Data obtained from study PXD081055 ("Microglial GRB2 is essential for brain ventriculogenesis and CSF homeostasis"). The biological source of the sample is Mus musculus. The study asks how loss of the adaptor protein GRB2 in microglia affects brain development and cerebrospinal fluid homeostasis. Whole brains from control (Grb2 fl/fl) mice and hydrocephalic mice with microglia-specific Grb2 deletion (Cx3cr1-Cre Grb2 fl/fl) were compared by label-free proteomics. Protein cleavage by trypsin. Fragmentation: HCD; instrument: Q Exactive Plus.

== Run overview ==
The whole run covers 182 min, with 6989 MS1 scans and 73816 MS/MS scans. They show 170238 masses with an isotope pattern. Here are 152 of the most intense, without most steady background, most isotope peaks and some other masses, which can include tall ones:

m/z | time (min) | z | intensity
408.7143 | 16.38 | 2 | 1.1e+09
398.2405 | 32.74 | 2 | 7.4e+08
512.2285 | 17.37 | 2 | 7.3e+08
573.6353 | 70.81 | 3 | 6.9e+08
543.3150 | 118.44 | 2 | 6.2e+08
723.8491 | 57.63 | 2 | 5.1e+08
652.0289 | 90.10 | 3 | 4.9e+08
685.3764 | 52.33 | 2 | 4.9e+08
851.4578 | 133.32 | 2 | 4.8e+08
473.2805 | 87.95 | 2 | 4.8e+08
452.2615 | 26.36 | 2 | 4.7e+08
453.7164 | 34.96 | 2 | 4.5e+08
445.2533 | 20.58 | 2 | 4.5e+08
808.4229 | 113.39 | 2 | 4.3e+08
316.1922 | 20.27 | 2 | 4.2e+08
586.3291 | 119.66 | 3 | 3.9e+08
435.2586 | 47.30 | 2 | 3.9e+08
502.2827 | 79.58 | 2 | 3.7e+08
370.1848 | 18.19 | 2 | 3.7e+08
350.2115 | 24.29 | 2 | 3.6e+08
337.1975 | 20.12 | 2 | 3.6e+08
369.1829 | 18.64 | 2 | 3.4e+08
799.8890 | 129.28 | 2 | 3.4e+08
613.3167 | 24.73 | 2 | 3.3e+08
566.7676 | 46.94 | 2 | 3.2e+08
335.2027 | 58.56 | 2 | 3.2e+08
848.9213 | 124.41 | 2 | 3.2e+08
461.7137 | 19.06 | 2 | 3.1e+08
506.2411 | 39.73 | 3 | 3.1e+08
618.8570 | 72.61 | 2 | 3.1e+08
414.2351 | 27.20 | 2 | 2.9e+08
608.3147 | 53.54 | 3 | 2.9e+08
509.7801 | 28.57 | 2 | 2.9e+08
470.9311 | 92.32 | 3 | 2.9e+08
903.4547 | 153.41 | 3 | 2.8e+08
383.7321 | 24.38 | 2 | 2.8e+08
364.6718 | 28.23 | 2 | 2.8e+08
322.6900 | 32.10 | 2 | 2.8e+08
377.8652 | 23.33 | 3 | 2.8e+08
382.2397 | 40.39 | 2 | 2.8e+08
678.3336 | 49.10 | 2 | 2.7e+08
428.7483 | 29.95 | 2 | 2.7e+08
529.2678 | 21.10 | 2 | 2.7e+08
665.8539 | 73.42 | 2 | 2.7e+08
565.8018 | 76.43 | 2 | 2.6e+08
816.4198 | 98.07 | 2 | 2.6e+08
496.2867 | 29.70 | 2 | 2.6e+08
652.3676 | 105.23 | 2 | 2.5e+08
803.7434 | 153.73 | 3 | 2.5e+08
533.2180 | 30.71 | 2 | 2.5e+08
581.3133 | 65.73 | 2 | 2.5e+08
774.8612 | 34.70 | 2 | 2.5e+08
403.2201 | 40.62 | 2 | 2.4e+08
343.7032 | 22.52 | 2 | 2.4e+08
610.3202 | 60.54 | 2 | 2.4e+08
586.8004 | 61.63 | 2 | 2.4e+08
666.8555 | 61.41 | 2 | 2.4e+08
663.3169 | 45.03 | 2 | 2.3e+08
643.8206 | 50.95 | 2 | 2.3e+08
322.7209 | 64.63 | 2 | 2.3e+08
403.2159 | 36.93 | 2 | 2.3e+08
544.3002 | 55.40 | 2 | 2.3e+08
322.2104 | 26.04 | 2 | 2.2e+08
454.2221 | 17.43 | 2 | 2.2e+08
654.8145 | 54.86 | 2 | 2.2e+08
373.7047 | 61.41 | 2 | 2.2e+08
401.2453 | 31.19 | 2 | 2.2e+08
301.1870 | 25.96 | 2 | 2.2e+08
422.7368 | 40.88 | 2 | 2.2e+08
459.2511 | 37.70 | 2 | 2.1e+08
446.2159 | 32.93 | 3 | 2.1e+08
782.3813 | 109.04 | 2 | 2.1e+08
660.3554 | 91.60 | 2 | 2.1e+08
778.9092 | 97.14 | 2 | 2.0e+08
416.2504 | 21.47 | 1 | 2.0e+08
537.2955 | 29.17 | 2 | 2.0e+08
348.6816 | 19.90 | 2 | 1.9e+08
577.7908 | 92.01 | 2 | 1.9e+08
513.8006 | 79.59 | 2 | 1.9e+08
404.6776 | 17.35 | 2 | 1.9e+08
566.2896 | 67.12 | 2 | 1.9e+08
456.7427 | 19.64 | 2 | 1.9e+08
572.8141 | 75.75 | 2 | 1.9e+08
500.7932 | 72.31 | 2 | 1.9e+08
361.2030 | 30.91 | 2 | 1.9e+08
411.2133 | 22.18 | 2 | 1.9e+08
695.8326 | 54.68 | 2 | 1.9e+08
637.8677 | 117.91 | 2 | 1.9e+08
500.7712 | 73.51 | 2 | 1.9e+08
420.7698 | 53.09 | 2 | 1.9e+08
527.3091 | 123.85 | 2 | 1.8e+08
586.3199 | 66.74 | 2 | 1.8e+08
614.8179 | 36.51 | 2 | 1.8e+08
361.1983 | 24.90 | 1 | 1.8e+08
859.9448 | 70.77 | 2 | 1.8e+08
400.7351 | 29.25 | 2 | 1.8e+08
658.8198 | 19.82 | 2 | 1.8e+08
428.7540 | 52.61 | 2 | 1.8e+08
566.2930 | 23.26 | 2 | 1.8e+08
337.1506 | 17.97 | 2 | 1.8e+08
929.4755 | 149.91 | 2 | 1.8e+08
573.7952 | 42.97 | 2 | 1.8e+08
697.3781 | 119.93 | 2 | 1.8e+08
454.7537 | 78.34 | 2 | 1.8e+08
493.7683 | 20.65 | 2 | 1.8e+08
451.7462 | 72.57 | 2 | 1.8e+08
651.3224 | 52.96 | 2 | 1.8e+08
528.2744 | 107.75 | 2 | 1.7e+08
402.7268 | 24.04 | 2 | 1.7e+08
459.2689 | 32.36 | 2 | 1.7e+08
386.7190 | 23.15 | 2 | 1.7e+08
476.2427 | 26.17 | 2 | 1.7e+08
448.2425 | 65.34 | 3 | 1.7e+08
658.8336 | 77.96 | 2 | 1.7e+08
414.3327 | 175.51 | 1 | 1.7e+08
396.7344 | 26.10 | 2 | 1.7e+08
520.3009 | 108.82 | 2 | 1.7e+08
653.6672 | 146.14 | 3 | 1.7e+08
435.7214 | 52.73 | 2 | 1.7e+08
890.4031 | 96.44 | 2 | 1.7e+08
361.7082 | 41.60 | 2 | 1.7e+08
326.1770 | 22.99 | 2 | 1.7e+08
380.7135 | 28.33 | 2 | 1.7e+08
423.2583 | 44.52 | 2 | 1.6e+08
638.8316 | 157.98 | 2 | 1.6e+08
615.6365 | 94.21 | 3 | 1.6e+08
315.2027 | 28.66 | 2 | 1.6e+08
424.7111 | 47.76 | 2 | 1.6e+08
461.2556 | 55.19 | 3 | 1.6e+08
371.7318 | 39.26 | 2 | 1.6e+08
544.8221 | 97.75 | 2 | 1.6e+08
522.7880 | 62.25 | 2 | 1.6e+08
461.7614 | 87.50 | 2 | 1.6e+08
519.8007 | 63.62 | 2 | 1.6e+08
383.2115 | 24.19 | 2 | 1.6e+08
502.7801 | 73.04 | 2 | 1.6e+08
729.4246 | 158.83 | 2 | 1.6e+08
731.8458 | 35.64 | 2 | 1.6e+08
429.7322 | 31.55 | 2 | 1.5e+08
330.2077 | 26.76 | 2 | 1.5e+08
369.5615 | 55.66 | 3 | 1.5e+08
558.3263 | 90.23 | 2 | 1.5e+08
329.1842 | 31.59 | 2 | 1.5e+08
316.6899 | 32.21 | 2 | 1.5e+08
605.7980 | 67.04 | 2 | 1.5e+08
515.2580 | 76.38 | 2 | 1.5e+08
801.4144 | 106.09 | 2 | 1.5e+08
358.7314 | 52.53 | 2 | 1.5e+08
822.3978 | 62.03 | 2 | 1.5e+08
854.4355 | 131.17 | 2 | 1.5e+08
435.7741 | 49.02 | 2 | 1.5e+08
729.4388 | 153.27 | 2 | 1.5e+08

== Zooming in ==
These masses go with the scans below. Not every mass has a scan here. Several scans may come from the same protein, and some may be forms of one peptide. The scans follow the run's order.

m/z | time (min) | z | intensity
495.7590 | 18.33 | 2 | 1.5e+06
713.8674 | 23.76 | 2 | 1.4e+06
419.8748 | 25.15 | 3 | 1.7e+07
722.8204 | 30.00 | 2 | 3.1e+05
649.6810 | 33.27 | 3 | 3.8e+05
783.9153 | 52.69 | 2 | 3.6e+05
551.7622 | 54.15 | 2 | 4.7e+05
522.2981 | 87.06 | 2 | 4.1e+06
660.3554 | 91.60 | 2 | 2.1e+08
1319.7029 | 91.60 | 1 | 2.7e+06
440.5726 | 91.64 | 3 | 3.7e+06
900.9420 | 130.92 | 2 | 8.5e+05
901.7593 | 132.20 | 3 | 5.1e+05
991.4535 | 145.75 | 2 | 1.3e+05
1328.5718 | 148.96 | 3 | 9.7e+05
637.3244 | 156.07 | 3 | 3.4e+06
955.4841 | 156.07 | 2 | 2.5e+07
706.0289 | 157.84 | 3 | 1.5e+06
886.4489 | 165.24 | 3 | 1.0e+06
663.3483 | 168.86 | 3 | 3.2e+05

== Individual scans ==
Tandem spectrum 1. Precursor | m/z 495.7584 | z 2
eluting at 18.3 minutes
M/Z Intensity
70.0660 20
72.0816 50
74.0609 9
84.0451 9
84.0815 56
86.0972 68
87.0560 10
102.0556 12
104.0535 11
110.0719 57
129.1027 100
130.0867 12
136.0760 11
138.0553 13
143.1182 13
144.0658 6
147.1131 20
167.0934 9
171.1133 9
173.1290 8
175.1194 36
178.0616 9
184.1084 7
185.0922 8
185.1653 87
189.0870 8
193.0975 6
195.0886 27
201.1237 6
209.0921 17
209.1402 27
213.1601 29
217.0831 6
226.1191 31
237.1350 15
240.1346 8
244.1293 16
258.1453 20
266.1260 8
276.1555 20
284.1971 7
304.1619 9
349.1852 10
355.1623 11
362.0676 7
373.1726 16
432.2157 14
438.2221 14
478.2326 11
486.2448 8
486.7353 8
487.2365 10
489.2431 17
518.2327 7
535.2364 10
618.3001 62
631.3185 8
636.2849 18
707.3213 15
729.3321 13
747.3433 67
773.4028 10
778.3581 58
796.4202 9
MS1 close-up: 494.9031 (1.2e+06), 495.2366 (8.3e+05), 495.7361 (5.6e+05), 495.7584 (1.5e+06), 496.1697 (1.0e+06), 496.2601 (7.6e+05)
Top candidate: VIAATGSDEK, probability 0.99
Labelled peaks:
- 72.0816: V immonium
- 74.0609: T immonium
- 84.0451: E-H2O immonium
- 84.0815: K-NH3 immonium
- 86.0972: L/I immonium
- 102.0556: E immonium
- 129.1027: y1-H2O
- 130.0867: y1-NH3
- 147.1131: y1
- 185.1653: a2
- 213.1601: b2
- 226.1191: AAT-H2O internal
- 244.1293: AAT internal
- 258.1453: y2-H2O
- 276.1555: y2
- 284.1971: b3
- 373.1726: y3-H2O
- 535.2364: y5
- 636.2849: y6
- 707.3213: y7
- 778.3581: y8

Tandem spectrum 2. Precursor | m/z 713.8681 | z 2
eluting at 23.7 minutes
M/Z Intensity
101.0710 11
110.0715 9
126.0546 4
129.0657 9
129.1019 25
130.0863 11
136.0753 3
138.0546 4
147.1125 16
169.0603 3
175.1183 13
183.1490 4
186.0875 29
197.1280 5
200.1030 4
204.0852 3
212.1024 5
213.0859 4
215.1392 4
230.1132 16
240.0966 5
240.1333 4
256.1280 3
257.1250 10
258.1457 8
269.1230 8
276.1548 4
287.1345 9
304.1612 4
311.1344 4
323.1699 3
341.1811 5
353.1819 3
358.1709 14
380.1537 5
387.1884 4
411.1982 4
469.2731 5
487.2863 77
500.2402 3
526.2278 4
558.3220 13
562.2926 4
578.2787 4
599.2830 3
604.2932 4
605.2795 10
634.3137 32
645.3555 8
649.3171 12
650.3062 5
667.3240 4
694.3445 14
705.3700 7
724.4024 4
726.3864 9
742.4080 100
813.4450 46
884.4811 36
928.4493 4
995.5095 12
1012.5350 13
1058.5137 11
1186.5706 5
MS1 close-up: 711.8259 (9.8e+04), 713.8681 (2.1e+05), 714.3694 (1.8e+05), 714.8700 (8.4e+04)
Top candidate: GQTQQAAPSAPGSVK, probability 0.99
Labelled peaks:
- 101.0710: Q immonium
- 129.1019: y1-H2O
- 130.0863: y1-NH3
- 147.1125: y1
- 169.0603: b2-NH3
- 186.0875: b2
- 200.1030: QA internal
- 212.1024: QT-H2O internal
- 230.1132: QT internal
- 240.1333: AAP internal
- 256.1280: APS internal
- 257.1250: QQ internal
- 269.1230: b3-H2O
- 287.1345: b3
- 341.1811: PGSV internal
- 353.1819: PSAP internal
- 358.1709: QTQ internal
- 469.2731: y5-H2O
- 487.2863: y5
- 526.2278: b5-NH3
- 558.3220: y6
- 562.2926: y12-NH3 2+
- 645.3555: y7
- 724.4024: y8-H2O
- 742.4080: y8
- 813.4450: y9
- 884.4811: y10
- 995.5095: y11-NH3
- 1012.5350: y11

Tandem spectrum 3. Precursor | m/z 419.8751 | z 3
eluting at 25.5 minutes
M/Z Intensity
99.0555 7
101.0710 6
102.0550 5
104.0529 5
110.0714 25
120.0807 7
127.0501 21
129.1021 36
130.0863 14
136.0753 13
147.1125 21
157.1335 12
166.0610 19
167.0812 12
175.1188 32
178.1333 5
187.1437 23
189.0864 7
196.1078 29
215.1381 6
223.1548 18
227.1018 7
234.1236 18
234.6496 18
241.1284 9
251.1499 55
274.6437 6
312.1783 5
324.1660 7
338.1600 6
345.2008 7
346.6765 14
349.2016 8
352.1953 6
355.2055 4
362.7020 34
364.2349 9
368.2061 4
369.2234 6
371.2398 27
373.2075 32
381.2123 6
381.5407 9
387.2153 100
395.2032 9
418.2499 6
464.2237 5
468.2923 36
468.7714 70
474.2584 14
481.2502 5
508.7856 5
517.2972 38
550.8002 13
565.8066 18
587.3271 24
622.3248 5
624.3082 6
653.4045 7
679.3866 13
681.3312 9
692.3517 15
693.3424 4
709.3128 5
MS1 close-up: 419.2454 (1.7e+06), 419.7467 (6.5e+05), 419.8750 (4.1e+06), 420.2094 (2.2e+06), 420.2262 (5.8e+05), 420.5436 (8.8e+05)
Top candidate: TIRYM(ox)YEHK at M+1, probability 0.50
Labelled peaks:
- 102.0550: E immonium
- 104.0529: M immonium
- 110.0714: H immonium
- 129.1021: y1-H2O
- 130.0863: y1-NH3
- 136.0753: Y immonium
- 147.1125: y1
- 187.1437: a2
- 215.1381: b2
- 371.2398: b3
- 395.2032: y3-H2O
- 681.3312: b5

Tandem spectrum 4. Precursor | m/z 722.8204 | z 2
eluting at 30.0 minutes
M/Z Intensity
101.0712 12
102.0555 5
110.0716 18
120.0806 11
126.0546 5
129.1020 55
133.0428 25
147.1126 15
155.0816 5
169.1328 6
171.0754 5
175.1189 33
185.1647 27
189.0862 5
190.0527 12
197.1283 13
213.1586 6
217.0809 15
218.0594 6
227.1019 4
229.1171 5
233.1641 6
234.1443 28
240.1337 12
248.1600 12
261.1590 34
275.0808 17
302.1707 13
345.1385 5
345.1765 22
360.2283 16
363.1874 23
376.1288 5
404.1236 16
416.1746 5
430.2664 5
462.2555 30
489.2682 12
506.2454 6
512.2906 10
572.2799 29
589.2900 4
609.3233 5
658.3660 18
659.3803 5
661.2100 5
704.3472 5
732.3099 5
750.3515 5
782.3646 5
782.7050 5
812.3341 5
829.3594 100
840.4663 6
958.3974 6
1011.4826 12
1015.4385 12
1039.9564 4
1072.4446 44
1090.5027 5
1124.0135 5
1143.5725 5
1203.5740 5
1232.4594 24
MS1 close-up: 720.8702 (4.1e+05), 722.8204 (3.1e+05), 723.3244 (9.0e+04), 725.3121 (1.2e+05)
Top candidate: VLC(cam)GGEPC(cam)PENGR, probability 0.99
Labelled peaks:
- 102.0555: E immonium
- 133.0428: C(cam) immonium
- 175.1189: y1
- 185.1647: a2
- 213.1586: b2
- 275.0808: C(cam)GG internal
- 404.1236: C(cam)GGE internal
- 572.2799: y5
- 732.3099: y6
- 812.3341: y7-NH3
- 829.3594: y7
- 958.3974: y8
- 1015.4385: y9
- 1072.4446: y10
- 1232.4594: y11

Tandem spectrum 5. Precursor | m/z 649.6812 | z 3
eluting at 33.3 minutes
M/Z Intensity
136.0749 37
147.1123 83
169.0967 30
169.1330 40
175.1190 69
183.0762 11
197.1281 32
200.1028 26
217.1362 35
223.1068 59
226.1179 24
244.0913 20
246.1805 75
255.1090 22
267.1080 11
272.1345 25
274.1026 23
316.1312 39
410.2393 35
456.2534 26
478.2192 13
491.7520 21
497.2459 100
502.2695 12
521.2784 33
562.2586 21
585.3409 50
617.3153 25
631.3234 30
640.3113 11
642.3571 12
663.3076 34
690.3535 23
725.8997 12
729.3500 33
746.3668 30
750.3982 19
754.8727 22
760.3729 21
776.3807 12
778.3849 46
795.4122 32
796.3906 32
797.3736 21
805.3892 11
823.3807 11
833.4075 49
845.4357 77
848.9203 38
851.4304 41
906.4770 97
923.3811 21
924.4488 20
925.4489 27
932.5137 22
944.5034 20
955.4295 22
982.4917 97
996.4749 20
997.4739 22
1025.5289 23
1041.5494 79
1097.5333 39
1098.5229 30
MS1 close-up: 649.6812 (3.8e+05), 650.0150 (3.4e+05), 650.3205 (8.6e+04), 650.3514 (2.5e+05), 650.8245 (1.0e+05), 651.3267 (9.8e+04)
Top candidate: DRPQPPSKPVVQQEDVK, probability 0.99
Labelled peaks:
- 147.1123: y1
- 246.1805: y2
- 255.1090: b2-NH3
- 272.1345: b2
- 410.2393: PPSK internal
- 497.2459: b4
- 502.2695: b9 2+
- 521.2784: y9 2+
- 725.8997: y13 2+
- 746.3668: y6
- 760.3729: b7-H2O
- 778.3849: b7
- 845.4357: y7
- 851.4304: b15 2+
- 906.4770: b8
- 944.5034: y8
- 1041.5494: y9

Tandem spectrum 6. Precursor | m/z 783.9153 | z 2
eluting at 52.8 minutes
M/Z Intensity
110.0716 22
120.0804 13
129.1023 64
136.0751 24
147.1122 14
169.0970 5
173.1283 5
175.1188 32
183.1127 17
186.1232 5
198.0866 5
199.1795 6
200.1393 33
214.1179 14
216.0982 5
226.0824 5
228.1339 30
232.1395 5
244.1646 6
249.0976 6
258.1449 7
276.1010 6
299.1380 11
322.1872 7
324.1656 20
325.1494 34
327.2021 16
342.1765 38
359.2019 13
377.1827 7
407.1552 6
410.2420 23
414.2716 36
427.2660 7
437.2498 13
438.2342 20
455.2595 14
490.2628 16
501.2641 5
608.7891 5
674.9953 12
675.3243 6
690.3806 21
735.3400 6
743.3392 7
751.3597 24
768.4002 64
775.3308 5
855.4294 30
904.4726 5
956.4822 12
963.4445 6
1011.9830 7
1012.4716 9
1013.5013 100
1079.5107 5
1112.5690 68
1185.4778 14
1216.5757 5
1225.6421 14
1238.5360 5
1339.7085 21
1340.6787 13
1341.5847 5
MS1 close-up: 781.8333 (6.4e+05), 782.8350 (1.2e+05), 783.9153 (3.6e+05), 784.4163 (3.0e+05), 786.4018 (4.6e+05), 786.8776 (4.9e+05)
Top candidate: QVNIVGTSPPSQPSR, probability 0.99
Labelled peaks:
- 175.1188: y1
- 186.1232: VN-CO internal
- 198.0866: SQ-H2O internal
- 200.1393: a2
- 214.1179: VN internal
- 216.0982: SQ internal
- 228.1339: b2
- 258.1449: VGT internal
- 324.1656: b3-H2O
- 325.1494: b3-NH3
- 327.2021: VNI internal
- 342.1765: b3
- 359.2019: y3
- 427.2660: a4
- 437.2498: b4-H2O
- 438.2342: b4-NH3
- 455.2595: b4
- 768.4002: y7
- 855.4294: y8
- 956.4822: y9
- 1013.5013: y10
- 1112.5690: y11
- 1225.6421: y12
- 1339.7085: y13

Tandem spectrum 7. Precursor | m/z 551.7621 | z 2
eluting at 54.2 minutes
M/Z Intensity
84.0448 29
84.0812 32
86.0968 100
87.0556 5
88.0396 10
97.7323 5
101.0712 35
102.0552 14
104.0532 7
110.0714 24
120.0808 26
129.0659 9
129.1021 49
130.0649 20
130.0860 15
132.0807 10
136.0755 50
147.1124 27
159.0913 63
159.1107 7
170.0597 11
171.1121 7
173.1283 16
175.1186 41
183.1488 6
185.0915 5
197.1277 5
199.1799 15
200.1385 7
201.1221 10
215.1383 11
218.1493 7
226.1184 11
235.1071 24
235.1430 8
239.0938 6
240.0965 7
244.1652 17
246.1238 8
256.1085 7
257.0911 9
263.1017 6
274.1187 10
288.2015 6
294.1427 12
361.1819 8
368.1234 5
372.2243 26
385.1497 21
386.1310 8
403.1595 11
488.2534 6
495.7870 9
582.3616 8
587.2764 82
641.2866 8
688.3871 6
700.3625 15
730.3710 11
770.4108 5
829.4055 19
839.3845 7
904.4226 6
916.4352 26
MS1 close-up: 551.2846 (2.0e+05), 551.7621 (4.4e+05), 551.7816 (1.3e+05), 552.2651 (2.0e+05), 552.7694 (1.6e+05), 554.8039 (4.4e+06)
Top candidate: WSEIPEADR, probability 0.99
Labelled peaks:
- 84.0448: E-H2O immonium
- 86.0968: L/I immonium
- 88.0396: D immonium
- 102.0552: E immonium
- 159.0913: W immonium
- 175.1186: y1
- 246.1238: a2
- 256.1085: b2-H2O
- 274.1187: b2
- 294.1427: y5 2+
- 361.1819: y3
- 385.1497: b3-H2O
- 403.1595: b3
- 587.2764: y5
- 700.3625: y6
- 829.4055: y7
- 916.4352: y8

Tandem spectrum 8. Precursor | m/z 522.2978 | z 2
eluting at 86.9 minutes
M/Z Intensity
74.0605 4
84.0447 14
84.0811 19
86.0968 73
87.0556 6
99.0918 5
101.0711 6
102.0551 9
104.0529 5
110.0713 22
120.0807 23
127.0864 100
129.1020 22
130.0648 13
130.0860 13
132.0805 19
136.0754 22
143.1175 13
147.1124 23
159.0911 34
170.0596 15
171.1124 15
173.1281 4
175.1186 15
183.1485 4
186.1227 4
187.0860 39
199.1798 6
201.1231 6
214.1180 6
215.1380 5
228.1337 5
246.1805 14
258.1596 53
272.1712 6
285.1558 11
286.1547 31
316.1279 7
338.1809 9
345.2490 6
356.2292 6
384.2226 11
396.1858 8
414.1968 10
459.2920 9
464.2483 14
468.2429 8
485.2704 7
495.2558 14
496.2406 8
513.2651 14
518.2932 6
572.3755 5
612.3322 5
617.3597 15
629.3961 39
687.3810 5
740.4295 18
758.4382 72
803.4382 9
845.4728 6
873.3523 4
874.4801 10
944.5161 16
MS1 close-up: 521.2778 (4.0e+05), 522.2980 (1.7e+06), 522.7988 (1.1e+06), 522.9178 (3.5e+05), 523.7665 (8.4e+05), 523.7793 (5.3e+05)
Top candidate: VWEGLNVVK, probability 0.99
Labelled peaks:
- 84.0447: E-H2O immonium
- 84.0811: K-NH3 immonium
- 86.0968: L/I immonium
- 87.0556: N immonium
- 102.0551: E immonium
- 129.1020: y1-H2O
- 130.0860: y1-NH3
- 143.1175: GL-CO internal
- 147.1124: y1
- 159.0911: W immonium
- 171.1124: GL internal
- 186.1227: NV-CO internal
- 214.1180: NV internal
- 228.1337: LN internal
- 246.1805: y2
- 258.1596: a2
- 285.1558: GLN internal
- 286.1547: b2
- 316.1279: WE internal
- 345.2490: y3
- 384.2226: GLNV internal
- 414.1968: EGLN internal
- 459.2920: y4
- 464.2483: y8-NH3 2+
- 572.3755: y5
- 629.3961: y6
- 740.4295: y7-H2O
- 758.4382: y7
- 944.5161: y8

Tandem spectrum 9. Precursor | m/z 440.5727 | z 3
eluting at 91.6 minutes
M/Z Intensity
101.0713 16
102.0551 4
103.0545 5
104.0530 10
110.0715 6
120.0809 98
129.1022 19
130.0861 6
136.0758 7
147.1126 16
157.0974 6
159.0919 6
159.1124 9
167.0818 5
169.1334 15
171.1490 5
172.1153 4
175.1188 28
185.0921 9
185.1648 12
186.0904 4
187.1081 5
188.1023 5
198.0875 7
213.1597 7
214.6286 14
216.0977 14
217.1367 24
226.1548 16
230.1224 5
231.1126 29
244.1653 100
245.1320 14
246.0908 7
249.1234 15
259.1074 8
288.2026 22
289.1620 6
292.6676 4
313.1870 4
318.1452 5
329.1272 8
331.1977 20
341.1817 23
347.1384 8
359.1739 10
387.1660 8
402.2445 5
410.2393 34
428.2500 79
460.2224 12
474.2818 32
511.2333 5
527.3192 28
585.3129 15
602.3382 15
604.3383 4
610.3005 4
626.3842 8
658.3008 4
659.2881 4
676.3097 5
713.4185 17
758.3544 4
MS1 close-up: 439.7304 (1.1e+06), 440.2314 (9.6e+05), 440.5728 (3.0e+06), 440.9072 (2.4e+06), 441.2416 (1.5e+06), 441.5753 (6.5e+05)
Top candidate: IMNTFSVVPSPK, probability 0.99
Labelled peaks:
- 104.0530: M immonium
- 120.0809: F immonium
- 129.1022: y1-H2O
- 130.0861: y1-NH3
- 147.1126: y1
- 157.0974: y3-H2O 2+
- 159.1124: SV-CO internal
- 167.0818: PS-H2O internal
- 185.0921: PS internal
- 187.1081: SV internal
- 188.1023: NT-CO internal
- 198.0875: NT-H2O internal
- 214.6286: y4 2+
- 216.0977: NT internal
- 217.1367: a2
- 226.1548: y2-H2O
- 231.1126: TF-H2O internal
- 244.1653: y2
- 245.1320: b2
- 246.0908: MN internal
- 249.1234: TF internal
- 313.1870: y3-H2O
- 329.1272: MNT-H2O internal
- 331.1977: y3
- 347.1384: MNT internal
- 359.1739: b3
- 410.2393: y4-H2O
- 428.2500: y4
- 460.2224: b4
- 527.3192: y5
- 626.3842: y6
- 676.3097: b6-H2O
- 713.4185: y7

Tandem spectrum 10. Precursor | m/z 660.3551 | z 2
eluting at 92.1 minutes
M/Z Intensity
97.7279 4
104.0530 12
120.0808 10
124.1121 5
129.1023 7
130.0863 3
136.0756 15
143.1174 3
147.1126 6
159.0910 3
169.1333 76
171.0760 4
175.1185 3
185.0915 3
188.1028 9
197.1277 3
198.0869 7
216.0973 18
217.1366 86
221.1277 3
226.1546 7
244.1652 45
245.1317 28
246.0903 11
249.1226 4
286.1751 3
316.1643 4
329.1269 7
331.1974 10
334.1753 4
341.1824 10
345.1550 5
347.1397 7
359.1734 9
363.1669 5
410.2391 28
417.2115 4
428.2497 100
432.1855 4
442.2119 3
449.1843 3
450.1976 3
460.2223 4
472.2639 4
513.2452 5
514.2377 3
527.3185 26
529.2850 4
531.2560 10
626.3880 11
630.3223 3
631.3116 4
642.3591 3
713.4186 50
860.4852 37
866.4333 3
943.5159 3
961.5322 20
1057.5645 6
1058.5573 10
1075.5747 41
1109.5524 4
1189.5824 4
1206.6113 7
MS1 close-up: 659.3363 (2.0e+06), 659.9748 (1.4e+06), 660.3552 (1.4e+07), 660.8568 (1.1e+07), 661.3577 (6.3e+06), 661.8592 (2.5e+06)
The same neutral mass as scan 9, in a different charge state and at about the same time. Recurring here: scan 9's b4, y1, y2, y3, y4, y5, y6 and y7.
Top candidate: IMNTFSVVPSPK, probability 0.99
Labelled peaks:
- 104.0530: M immonium
- 120.0808: F immonium
- 129.1023: y1-H2O
- 130.0863: y1-NH3
- 147.1126: y1
- 169.1333: VP-CO internal
- 185.0915: PS internal
- 188.1028: NT-CO internal
- 197.1277: VP internal
- 198.0869: NT-H2O internal
- 216.0973: NT internal
- 217.1366: a2
- 221.1277: TF-CO internal
- 226.1546: y2-H2O
- 244.1652: y2
- 245.1317: b2
- 246.0903: MN internal
- 249.1226: TF internal
- 286.1751: SVV internal
- 316.1643: FSV-H2O internal
- 329.1269: MNT-H2O internal
- 331.1974: y3
- 334.1753: FSV internal
- 345.1550: NTF-H2O internal
- 347.1397: MNT internal
- 359.1734: b3
- 363.1669: NTF internal
- 410.2391: y4-H2O
- 428.2497: y4
- 442.2119: b4-H2O
- 450.1976: NTFS internal
- 460.2223: b4
- 472.2639: y9-H2O 2+
- 527.3185: y5
- 529.2850: y10-H2O 2+
- 626.3880: y6
- 713.4186: y7
- 860.4852: y8
- 943.5159: y9-H2O
- 961.5322: y9
- 1057.5645: y10-H2O
- 1058.5573: y10-NH3
- 1075.5747: y10
- 1189.5824: y11-NH3
- 1206.6113: y11

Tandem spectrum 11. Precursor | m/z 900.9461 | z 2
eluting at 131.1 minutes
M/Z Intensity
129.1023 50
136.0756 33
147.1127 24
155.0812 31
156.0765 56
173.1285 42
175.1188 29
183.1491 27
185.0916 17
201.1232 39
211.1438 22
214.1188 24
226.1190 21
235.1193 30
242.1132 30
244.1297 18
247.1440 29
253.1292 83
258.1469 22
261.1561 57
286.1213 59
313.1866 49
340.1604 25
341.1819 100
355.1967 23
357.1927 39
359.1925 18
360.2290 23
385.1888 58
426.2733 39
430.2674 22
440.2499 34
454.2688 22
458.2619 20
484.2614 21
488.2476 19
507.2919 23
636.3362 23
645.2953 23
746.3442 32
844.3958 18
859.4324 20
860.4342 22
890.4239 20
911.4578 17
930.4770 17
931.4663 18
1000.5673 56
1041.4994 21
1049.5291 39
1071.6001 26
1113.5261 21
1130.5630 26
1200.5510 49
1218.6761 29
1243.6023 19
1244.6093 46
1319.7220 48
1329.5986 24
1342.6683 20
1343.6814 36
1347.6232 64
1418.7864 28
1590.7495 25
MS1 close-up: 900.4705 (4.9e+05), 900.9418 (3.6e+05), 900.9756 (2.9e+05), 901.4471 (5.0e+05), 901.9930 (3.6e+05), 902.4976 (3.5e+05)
Top candidate: LPSGVFSSDFQEFVNK, probability 0.99
Labelled peaks:
- 129.1023: y1-H2O
- 147.1127: y1
- 183.1491: a2
- 211.1438: b2
- 242.1132: PSG internal
- 244.1297: y2-NH3
- 261.1561: y2
- 341.1819: PSGV internal
- 355.1967: b4
- 360.2290: y3
- 426.2733: a5
- 454.2688: b5
- 488.2476: PSGVF internal
- 507.2919: y4
- 636.3362: y5
- 844.3958: y15 2+
- 890.4239: b9
- 911.4578: y7
- 1113.5261: y9
- 1200.5510: y10
- 1329.5986: y11-H2O
- 1347.6232: y11
- 1590.7495: y14

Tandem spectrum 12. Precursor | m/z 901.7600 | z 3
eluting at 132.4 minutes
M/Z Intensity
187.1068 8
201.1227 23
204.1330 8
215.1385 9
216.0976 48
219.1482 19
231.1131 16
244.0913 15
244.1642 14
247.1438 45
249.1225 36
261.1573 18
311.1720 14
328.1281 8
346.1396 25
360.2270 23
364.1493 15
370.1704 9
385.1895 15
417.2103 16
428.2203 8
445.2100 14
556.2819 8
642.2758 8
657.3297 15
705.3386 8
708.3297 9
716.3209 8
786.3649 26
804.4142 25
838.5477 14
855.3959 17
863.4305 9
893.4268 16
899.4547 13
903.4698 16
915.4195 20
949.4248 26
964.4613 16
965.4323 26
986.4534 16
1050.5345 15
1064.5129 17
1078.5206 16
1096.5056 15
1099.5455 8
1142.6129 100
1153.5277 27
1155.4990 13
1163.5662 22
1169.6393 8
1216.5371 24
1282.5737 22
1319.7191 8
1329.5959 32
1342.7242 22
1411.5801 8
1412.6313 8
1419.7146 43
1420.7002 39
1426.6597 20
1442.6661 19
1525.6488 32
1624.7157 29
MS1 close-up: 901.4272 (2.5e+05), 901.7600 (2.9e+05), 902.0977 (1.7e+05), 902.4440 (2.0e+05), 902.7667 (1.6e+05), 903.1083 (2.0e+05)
Top candidate: EFSVQSLTSVVNEEGFYETQSHGK at M+1, probability 0.99
Labelled peaks:
- 187.1068: y2-NH3
- 204.1330: y2
- 249.1225: a2
- 346.1396: b3-H2O
- 364.1493: b3
- 428.2203: y4
- 445.2100: b4-H2O
- 556.2819: y5
- 657.3297: y6
- 786.3649: y7
- 949.4248: y8
- 1078.5206: b10
- 1096.5056: y9
- 1153.5277: y10
- 1282.5737: y11
- 1420.7002: b13
- 1525.6488: y13
- 1624.7157: y14

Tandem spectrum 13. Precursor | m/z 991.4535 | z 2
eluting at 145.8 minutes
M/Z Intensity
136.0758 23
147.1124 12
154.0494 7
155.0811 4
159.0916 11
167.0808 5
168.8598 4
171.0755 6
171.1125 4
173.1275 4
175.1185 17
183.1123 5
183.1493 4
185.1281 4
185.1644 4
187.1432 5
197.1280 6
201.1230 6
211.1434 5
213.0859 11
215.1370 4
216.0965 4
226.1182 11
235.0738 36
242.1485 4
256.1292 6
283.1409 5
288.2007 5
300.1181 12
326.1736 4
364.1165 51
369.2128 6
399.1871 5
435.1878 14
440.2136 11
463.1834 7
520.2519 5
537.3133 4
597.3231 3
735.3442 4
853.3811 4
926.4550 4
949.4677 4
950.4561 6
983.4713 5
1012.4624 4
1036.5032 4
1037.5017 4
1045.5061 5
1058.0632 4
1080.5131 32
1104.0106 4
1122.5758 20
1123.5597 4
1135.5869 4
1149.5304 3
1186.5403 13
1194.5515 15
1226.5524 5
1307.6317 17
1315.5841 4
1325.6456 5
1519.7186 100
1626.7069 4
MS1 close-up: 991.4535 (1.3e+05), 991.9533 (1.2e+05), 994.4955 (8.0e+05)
Top candidate: SM(ox)EVPDLNPFTYYSFR, probability 0.99
Labelled peaks:
- 136.0758: Y immonium
- 171.0755: b2-CH4SO
- 175.1185: y1
- 197.1280: VP internal
- 213.0859: PD internal
- 235.0738: b2
- 300.1181: b3-CH4SO
- 364.1165: b3
- 399.1871: b4-CH4SO
- 435.1878: a4
- 440.2136: PDLN internal
- 463.1834: b4
- 735.3442: y5
- 1080.5131: y8
- 1194.5515: y9
- 1307.6317: y10
- 1519.7186: y12

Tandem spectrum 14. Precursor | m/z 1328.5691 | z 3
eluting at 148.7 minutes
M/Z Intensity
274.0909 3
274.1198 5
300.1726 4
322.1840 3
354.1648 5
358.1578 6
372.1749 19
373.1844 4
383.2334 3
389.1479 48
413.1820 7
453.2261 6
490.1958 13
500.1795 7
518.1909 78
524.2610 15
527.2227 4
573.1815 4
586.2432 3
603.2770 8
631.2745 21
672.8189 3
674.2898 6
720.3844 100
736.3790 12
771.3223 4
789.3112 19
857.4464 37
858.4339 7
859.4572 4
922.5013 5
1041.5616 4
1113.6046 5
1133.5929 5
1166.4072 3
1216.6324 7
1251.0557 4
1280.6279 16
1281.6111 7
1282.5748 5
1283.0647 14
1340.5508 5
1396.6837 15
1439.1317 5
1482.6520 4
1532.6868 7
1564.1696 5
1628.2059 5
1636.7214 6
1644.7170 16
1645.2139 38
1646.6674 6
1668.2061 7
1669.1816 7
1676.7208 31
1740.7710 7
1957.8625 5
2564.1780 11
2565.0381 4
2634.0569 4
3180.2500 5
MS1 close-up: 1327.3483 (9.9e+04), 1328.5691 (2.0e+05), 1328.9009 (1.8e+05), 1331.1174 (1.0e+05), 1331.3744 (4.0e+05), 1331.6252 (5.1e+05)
Top candidate: C(cam)VEELPEWNFDGSSTFQSEGSNSDM(ox)YLHPVAMFR at M+1, probability 0.70 / C(cam)VEELPEWNFDGSSTFQ(deam)SEGSNSDM(ox)YLHPVAMFR, probability 0.05 / C(cam)VEELPEWNFDGSSTFQSEGSN(deam)SDM(ox)YLHPVAMFR, probability 0.05
Labelled peaks (top candidate):
- 322.1840: y2
- 354.1648: EEL-H2O internal
- 358.1578: VEE internal
- 372.1749: EEL internal
- 389.1479: b3
- 413.1820: PEW internal
- 453.2261: y3
- 490.1958: a4
- 500.1795: b4-H2O
- 518.1909: b4
- 524.2610: y4
- 527.2227: PEWN internal
- 603.2770: a5
- 631.2745: b5
- 674.2898: PEWNF internal
- 720.3844: y6
- 857.4464: y7
- 1133.5929: y9
- 1216.6324: y10-CH4SO
- 1280.6279: y10
- 1282.5748: y23 2+
- 1628.2059: y28 2+
- 1644.7170: y29-CH4SO 2+
- 1645.2139: y29-CH4SO 2+ isotope
- 1668.2061: y29-NH3 2+
- 1676.7208: y29 2+
- 1740.7710: y15

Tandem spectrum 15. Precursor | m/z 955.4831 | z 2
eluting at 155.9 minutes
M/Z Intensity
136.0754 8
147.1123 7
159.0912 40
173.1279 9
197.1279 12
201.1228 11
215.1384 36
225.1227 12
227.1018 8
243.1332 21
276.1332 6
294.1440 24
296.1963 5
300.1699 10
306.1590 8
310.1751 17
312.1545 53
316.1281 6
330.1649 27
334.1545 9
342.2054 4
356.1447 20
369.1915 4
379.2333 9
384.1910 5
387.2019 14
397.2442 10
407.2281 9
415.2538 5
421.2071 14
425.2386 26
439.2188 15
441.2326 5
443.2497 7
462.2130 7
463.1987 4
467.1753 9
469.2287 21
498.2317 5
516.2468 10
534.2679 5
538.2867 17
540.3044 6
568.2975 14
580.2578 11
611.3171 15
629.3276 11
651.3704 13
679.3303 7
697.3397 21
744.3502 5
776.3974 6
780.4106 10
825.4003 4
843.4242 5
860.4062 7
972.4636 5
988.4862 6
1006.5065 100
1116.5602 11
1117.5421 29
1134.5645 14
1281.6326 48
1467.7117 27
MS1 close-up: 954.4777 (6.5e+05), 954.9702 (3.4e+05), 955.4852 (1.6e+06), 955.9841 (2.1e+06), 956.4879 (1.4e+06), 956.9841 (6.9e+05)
Top candidate: EISLWFQPEELVEYK, probability 0.99
Labelled peaks:
- 136.0754: Y immonium
- 147.1123: y1
- 159.0912: W immonium
- 173.1279: IS-CO internal
- 201.1228: IS internal
- 215.1384: a2
- 225.1227: b2-H2O
- 227.1018: PE internal
- 243.1332: b2
- 276.1332: FQ internal
- 300.1699: LW internal
- 306.1590: WF-CO internal
- 310.1751: y2
- 312.1545: b3-H2O
- 330.1649: b3
- 334.1545: WF internal
- 356.1447: PEE internal
- 369.1915: SLW-H2O internal
- 387.2019: SLW internal
- 415.2538: a4
- 421.2071: y3-H2O
- 425.2386: b4-H2O
- 439.2188: y3
- 443.2497: b4
- 462.2130: WFQ internal
- 469.2287: PEEL internal
- 534.2679: SLWF internal
- 538.2867: y4
- 568.2975: PEELV internal
- 611.3171: b5-H2O
- 629.3276: b5
- 651.3704: y5
- 697.3397: PEELVE internal
- 776.3974: b6
- 780.4106: y6
- 1006.5065: y8
- 1116.5602: y9-H2O
- 1117.5421: y9-NH3
- 1134.5645: y9
- 1281.6326: y10
- 1467.7117: y11

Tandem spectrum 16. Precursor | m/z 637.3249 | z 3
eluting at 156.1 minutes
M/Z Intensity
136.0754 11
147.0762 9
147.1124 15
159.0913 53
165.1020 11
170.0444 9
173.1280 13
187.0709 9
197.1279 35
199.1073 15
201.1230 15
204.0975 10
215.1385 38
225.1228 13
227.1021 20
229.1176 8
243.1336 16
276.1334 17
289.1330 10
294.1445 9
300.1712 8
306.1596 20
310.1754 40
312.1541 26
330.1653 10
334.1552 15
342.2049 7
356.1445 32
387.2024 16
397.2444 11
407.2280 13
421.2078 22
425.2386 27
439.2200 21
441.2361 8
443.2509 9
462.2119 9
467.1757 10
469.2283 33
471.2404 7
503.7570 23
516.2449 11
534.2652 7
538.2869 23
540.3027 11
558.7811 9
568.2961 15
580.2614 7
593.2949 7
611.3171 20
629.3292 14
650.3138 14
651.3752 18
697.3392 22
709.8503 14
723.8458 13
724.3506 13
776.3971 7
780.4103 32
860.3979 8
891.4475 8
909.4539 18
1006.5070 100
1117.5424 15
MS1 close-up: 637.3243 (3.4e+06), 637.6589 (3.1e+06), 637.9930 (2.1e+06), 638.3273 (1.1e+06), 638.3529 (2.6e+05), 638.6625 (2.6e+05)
The same neutral mass as scan 15, at another charge and at about the same time. Recurring here: that scan's b6, y1, y2, y3, y4, y5, y6 and y8.
Top candidate: EISLWFQPEELVEYK, probability 0.99
Labelled peaks:
- 136.0754: Y immonium
- 147.0762: y2-NH3 2+
- 147.1124: y1
- 159.0913: W immonium
- 173.1280: IS-CO internal
- 199.1073: PE-CO internal
- 201.1230: IS internal
- 215.1385: a2
- 225.1228: b2-H2O
- 227.1021: PE internal
- 229.1176: VE internal
- 243.1336: b2
- 276.1334: FQ internal
- 300.1712: LW internal
- 306.1596: WF-CO internal
- 310.1754: y2
- 312.1541: b3-H2O
- 330.1653: b3
- 334.1552: WF internal
- 356.1445: PEE internal
- 387.2024: SLW internal
- 421.2078: y3-H2O
- 425.2386: b4-H2O
- 439.2200: y3
- 443.2509: b4
- 462.2119: WFQ internal
- 469.2283: PEEL internal
- 471.2404: EELV internal
- 503.7570: y8 2+
- 538.2869: y4
- 558.7811: y9-H2O 2+
- 568.2961: PEELV internal
- 611.3171: b5-H2O
- 629.3292: b5
- 651.3752: y5
- 697.3392: PEELVE internal
- 776.3971: b6
- 780.4103: y6
- 891.4475: y7-H2O
- 909.4539: y7
- 1006.5070: y8
- 1117.5424: y9-NH3

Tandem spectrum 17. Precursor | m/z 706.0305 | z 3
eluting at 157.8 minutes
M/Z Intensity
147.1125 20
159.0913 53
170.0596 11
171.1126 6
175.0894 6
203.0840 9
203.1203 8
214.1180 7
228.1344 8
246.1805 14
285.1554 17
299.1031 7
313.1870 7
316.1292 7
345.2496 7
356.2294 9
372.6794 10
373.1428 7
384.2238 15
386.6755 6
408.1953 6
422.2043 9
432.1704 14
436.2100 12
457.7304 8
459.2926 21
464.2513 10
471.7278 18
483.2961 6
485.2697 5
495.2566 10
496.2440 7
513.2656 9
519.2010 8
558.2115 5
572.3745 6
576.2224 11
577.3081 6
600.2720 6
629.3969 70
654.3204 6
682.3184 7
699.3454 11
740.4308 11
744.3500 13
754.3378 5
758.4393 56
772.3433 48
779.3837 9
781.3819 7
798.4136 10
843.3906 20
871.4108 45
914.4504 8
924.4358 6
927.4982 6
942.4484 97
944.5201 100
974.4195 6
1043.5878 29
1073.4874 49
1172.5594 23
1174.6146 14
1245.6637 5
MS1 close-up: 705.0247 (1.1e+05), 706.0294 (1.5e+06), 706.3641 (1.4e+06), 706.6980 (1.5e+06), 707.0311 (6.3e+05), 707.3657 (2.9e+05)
Relative to scan 8, this peptide measures about 1072.49 Da heavier. The peaks in common include that scan's y1, y2, y3, y4, y5, y6, y7 and y8.
Top candidate: YMHSGPVVAMVWEGLNVVK, probability 0.99
Labelled peaks:
- 147.1125: y1
- 159.0913: W immonium
- 171.1126: VA internal
- 175.0894: AM-CO internal
- 203.0840: AM internal
- 214.1180: NV internal
- 228.1344: LN internal
- 246.1805: y2
- 285.1554: GLN internal
- 313.1870: NVV internal
- 316.1292: WE internal
- 345.2496: y3
- 384.2238: GLNV internal
- 386.6755: b7 2+
- 432.1704: b3
- 436.2100: b8 2+
- 459.2926: y4
- 464.2513: y8-NH3 2+
- 471.7278: b9 2+
- 519.2010: b4
- 558.2115: b5-H2O
- 572.3745: y5
- 576.2224: b5
- 629.3969: y6
- 740.4308: y7-H2O
- 744.3500: b13 2+
- 754.3378: b7-H2O
- 758.4393: y7
- 772.3433: b7
- 871.4108: b8
- 914.4504: a9
- 924.4358: b9-H2O
- 927.4982: y8-NH3
- 942.4484: b9
- 944.5201: y8
- 1043.5878: y9
- 1073.4874: b10
- 1172.5594: b11
- 1245.6637: y11

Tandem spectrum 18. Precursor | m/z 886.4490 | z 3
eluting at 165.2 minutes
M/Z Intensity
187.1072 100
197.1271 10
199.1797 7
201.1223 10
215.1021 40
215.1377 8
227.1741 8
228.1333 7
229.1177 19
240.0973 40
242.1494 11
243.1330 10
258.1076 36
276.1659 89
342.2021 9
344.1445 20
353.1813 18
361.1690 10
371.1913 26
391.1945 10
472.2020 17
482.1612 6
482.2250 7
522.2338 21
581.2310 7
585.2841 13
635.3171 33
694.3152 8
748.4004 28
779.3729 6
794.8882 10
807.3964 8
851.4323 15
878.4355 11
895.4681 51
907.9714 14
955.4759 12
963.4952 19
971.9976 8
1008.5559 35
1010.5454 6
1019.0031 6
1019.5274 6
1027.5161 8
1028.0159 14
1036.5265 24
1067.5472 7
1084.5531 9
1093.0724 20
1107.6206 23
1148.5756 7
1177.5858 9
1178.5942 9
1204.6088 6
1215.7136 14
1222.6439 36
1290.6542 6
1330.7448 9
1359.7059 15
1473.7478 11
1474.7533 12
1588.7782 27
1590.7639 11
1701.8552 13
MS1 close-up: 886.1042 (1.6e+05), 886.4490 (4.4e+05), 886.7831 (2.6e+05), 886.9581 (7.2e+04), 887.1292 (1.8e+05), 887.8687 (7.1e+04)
Top candidate: DVEQLEQLIDNHDVIFLLMDTR at M+1, probability 0.99
Labelled peaks:
- 187.1072: a2
- 199.1797: LI-CO internal
- 201.1223: VE-CO internal
- 215.1021: b2
- 215.1377: LE-CO internal
- 227.1741: LI internal
- 229.1177: VE internal
- 240.0973: EQ-H2O internal
- 242.1494: QL internal
- 243.1330: LE internal
- 258.1076: EQ internal
- 276.1659: y2
- 342.2021: LID internal
- 344.1445: b3
- 353.1813: EQL-H2O internal
- 371.1913: EQL internal
- 391.1945: y3
- 472.2020: b4
- 482.1612: DNHD internal
- 522.2338: y4
- 585.2841: b5
- 635.3171: y5
- 748.4004: y6
- 794.8882: y13 2+
- 851.4323: y14 2+
- 878.4355: y7-NH3
- 895.4681: y7
- 907.9714: y15 2+
- 955.4759: b8
- 963.4952: y16-NH3 2+
- 971.9976: y16 2+
- 1008.5559: y8
- 1027.5161: y17-H2O 2+
- 1028.0159: y17-NH3 2+
- 1036.5265: y17 2+
- 1084.5531: y18-NH3 2+
- 1093.0724: y18 2+
- 1107.6206: y9
- 1148.5756: y19-NH3 2+
- 1222.6439: y10
- 1359.7059: y11
- 1473.7478: y12
- 1474.7533: y12 isotope
- 1588.7782: y13
- 1701.8552: y14

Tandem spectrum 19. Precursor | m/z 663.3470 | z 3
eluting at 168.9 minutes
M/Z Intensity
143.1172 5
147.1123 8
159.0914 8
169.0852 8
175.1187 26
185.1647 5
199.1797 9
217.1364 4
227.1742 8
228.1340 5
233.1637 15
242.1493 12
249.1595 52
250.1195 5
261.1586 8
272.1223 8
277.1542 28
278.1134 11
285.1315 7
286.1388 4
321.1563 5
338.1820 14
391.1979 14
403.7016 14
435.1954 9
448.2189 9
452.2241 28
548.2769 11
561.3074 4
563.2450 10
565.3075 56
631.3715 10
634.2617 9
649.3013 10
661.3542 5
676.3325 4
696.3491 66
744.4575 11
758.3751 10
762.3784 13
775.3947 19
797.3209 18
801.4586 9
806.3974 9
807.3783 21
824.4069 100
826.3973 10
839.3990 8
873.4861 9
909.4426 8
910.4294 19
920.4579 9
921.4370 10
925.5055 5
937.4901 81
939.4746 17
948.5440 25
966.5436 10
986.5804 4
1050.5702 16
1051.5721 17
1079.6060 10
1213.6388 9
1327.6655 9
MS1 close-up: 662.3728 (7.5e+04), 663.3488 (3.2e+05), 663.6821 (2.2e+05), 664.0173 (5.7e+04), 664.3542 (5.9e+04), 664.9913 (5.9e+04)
Top candidate: YLVDGINYLLQMLNYR, probability 0.99
Labelled peaks:
- 175.1187: y1
- 199.1797: LL-CO internal
- 227.1742: LL internal
- 228.1340: IN internal
- 242.1493: LQ internal
- 249.1595: a2
- 250.1195: NY-CO internal
- 272.1223: VDG internal
- 277.1542: b2
- 278.1134: NY internal
- 286.1388: DGI internal
- 321.1563: y2-NH3
- 338.1820: y2
- 391.1979: INY internal
- 435.1954: y3-NH3
- 448.2189: GINY internal
- 452.2241: y3
- 565.3075: y4
- 661.3542: b6
- 696.3491: y5
- 758.3751: b7-NH3
- 775.3947: b7
- 807.3783: y6-NH3
- 824.4069: y6
- 920.4579: b8-H2O
- 921.4370: b8-NH3
- 937.4901: y7
- 1050.5702: y8
- 1051.5721: y8 isotope
- 1213.6388: y9

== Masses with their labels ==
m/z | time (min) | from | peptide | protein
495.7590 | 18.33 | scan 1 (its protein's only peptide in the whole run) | VIAATGSDEK | Cryzl2 (rests on one peptide)
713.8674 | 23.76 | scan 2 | GQTQQAAPSAPGSVK | Sdk2
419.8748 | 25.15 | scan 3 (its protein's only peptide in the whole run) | TIRYM(ox)YEHK at M+1 (uncertain) | Lgmn, if the peptide is right (rests on one peptide)
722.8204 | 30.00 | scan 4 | VLC(cam)GGEPC(cam)PENGR | Magi2
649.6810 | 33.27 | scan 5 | DRPQPPSKPVVQQEDVK | Sdk2
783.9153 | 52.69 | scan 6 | QVNIVGTSPPSQPSR | Sdk2
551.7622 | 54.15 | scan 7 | WSEIPEADR | Sdk2
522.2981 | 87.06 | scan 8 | VWEGLNVVK | Nme1 (or a close relative)
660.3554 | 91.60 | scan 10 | IMNTFSVVPSPK | Tubb4b (or a close relative)
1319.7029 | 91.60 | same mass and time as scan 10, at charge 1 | IMNTFSVVPSPK | Tubb4b (or a close relative)
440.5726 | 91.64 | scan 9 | IMNTFSVVPSPK | Tubb4b (or a close relative)
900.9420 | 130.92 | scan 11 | LPSGVFSSDFQEFVNK | Map2k2
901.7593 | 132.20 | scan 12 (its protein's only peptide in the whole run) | EFSVQSLTSVVNEEGFYETQSHGK at M+1 | Tiam2 (rests on one peptide)
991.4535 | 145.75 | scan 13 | SM(ox)EVPDLNPFTYYSFR | Sdk2
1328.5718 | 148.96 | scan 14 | C(cam)VEELPEWNFDGSSTFQSEGSNSDM(ox)YLHPVAMFR at M+1 (modification uncertain) | Glul
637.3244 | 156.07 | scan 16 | EISLWFQPEELVEYK | Nme1
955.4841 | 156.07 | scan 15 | EISLWFQPEELVEYK | Nme1
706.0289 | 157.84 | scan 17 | YMHSGPVVAMVWEGLNVVK | Nme1
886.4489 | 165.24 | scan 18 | DVEQLEQLIDNHDVIFLLMDTR at M+1 | Atg7
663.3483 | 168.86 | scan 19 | YLVDGINYLLQMLNYR | Rimoc1

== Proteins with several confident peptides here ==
- Scans 2, 5, 6, 7 and 13: 5 peptides of Protein sidekick-2 (Sdk2, Q6V4S5). These scans cover residues 1059-1074, 1077-1091, 1224-1232, 1402-1418 and 1721-1735 of its 2176 residues.
- Scans 8, 15, 16 and 17: 3 peptides of Nucleoside diphosphate kinase A (Nme1, P15532). These scans cover residues 67-85 and 129-143 of its 152 residues. 1 of the peptides could also come from a close relative.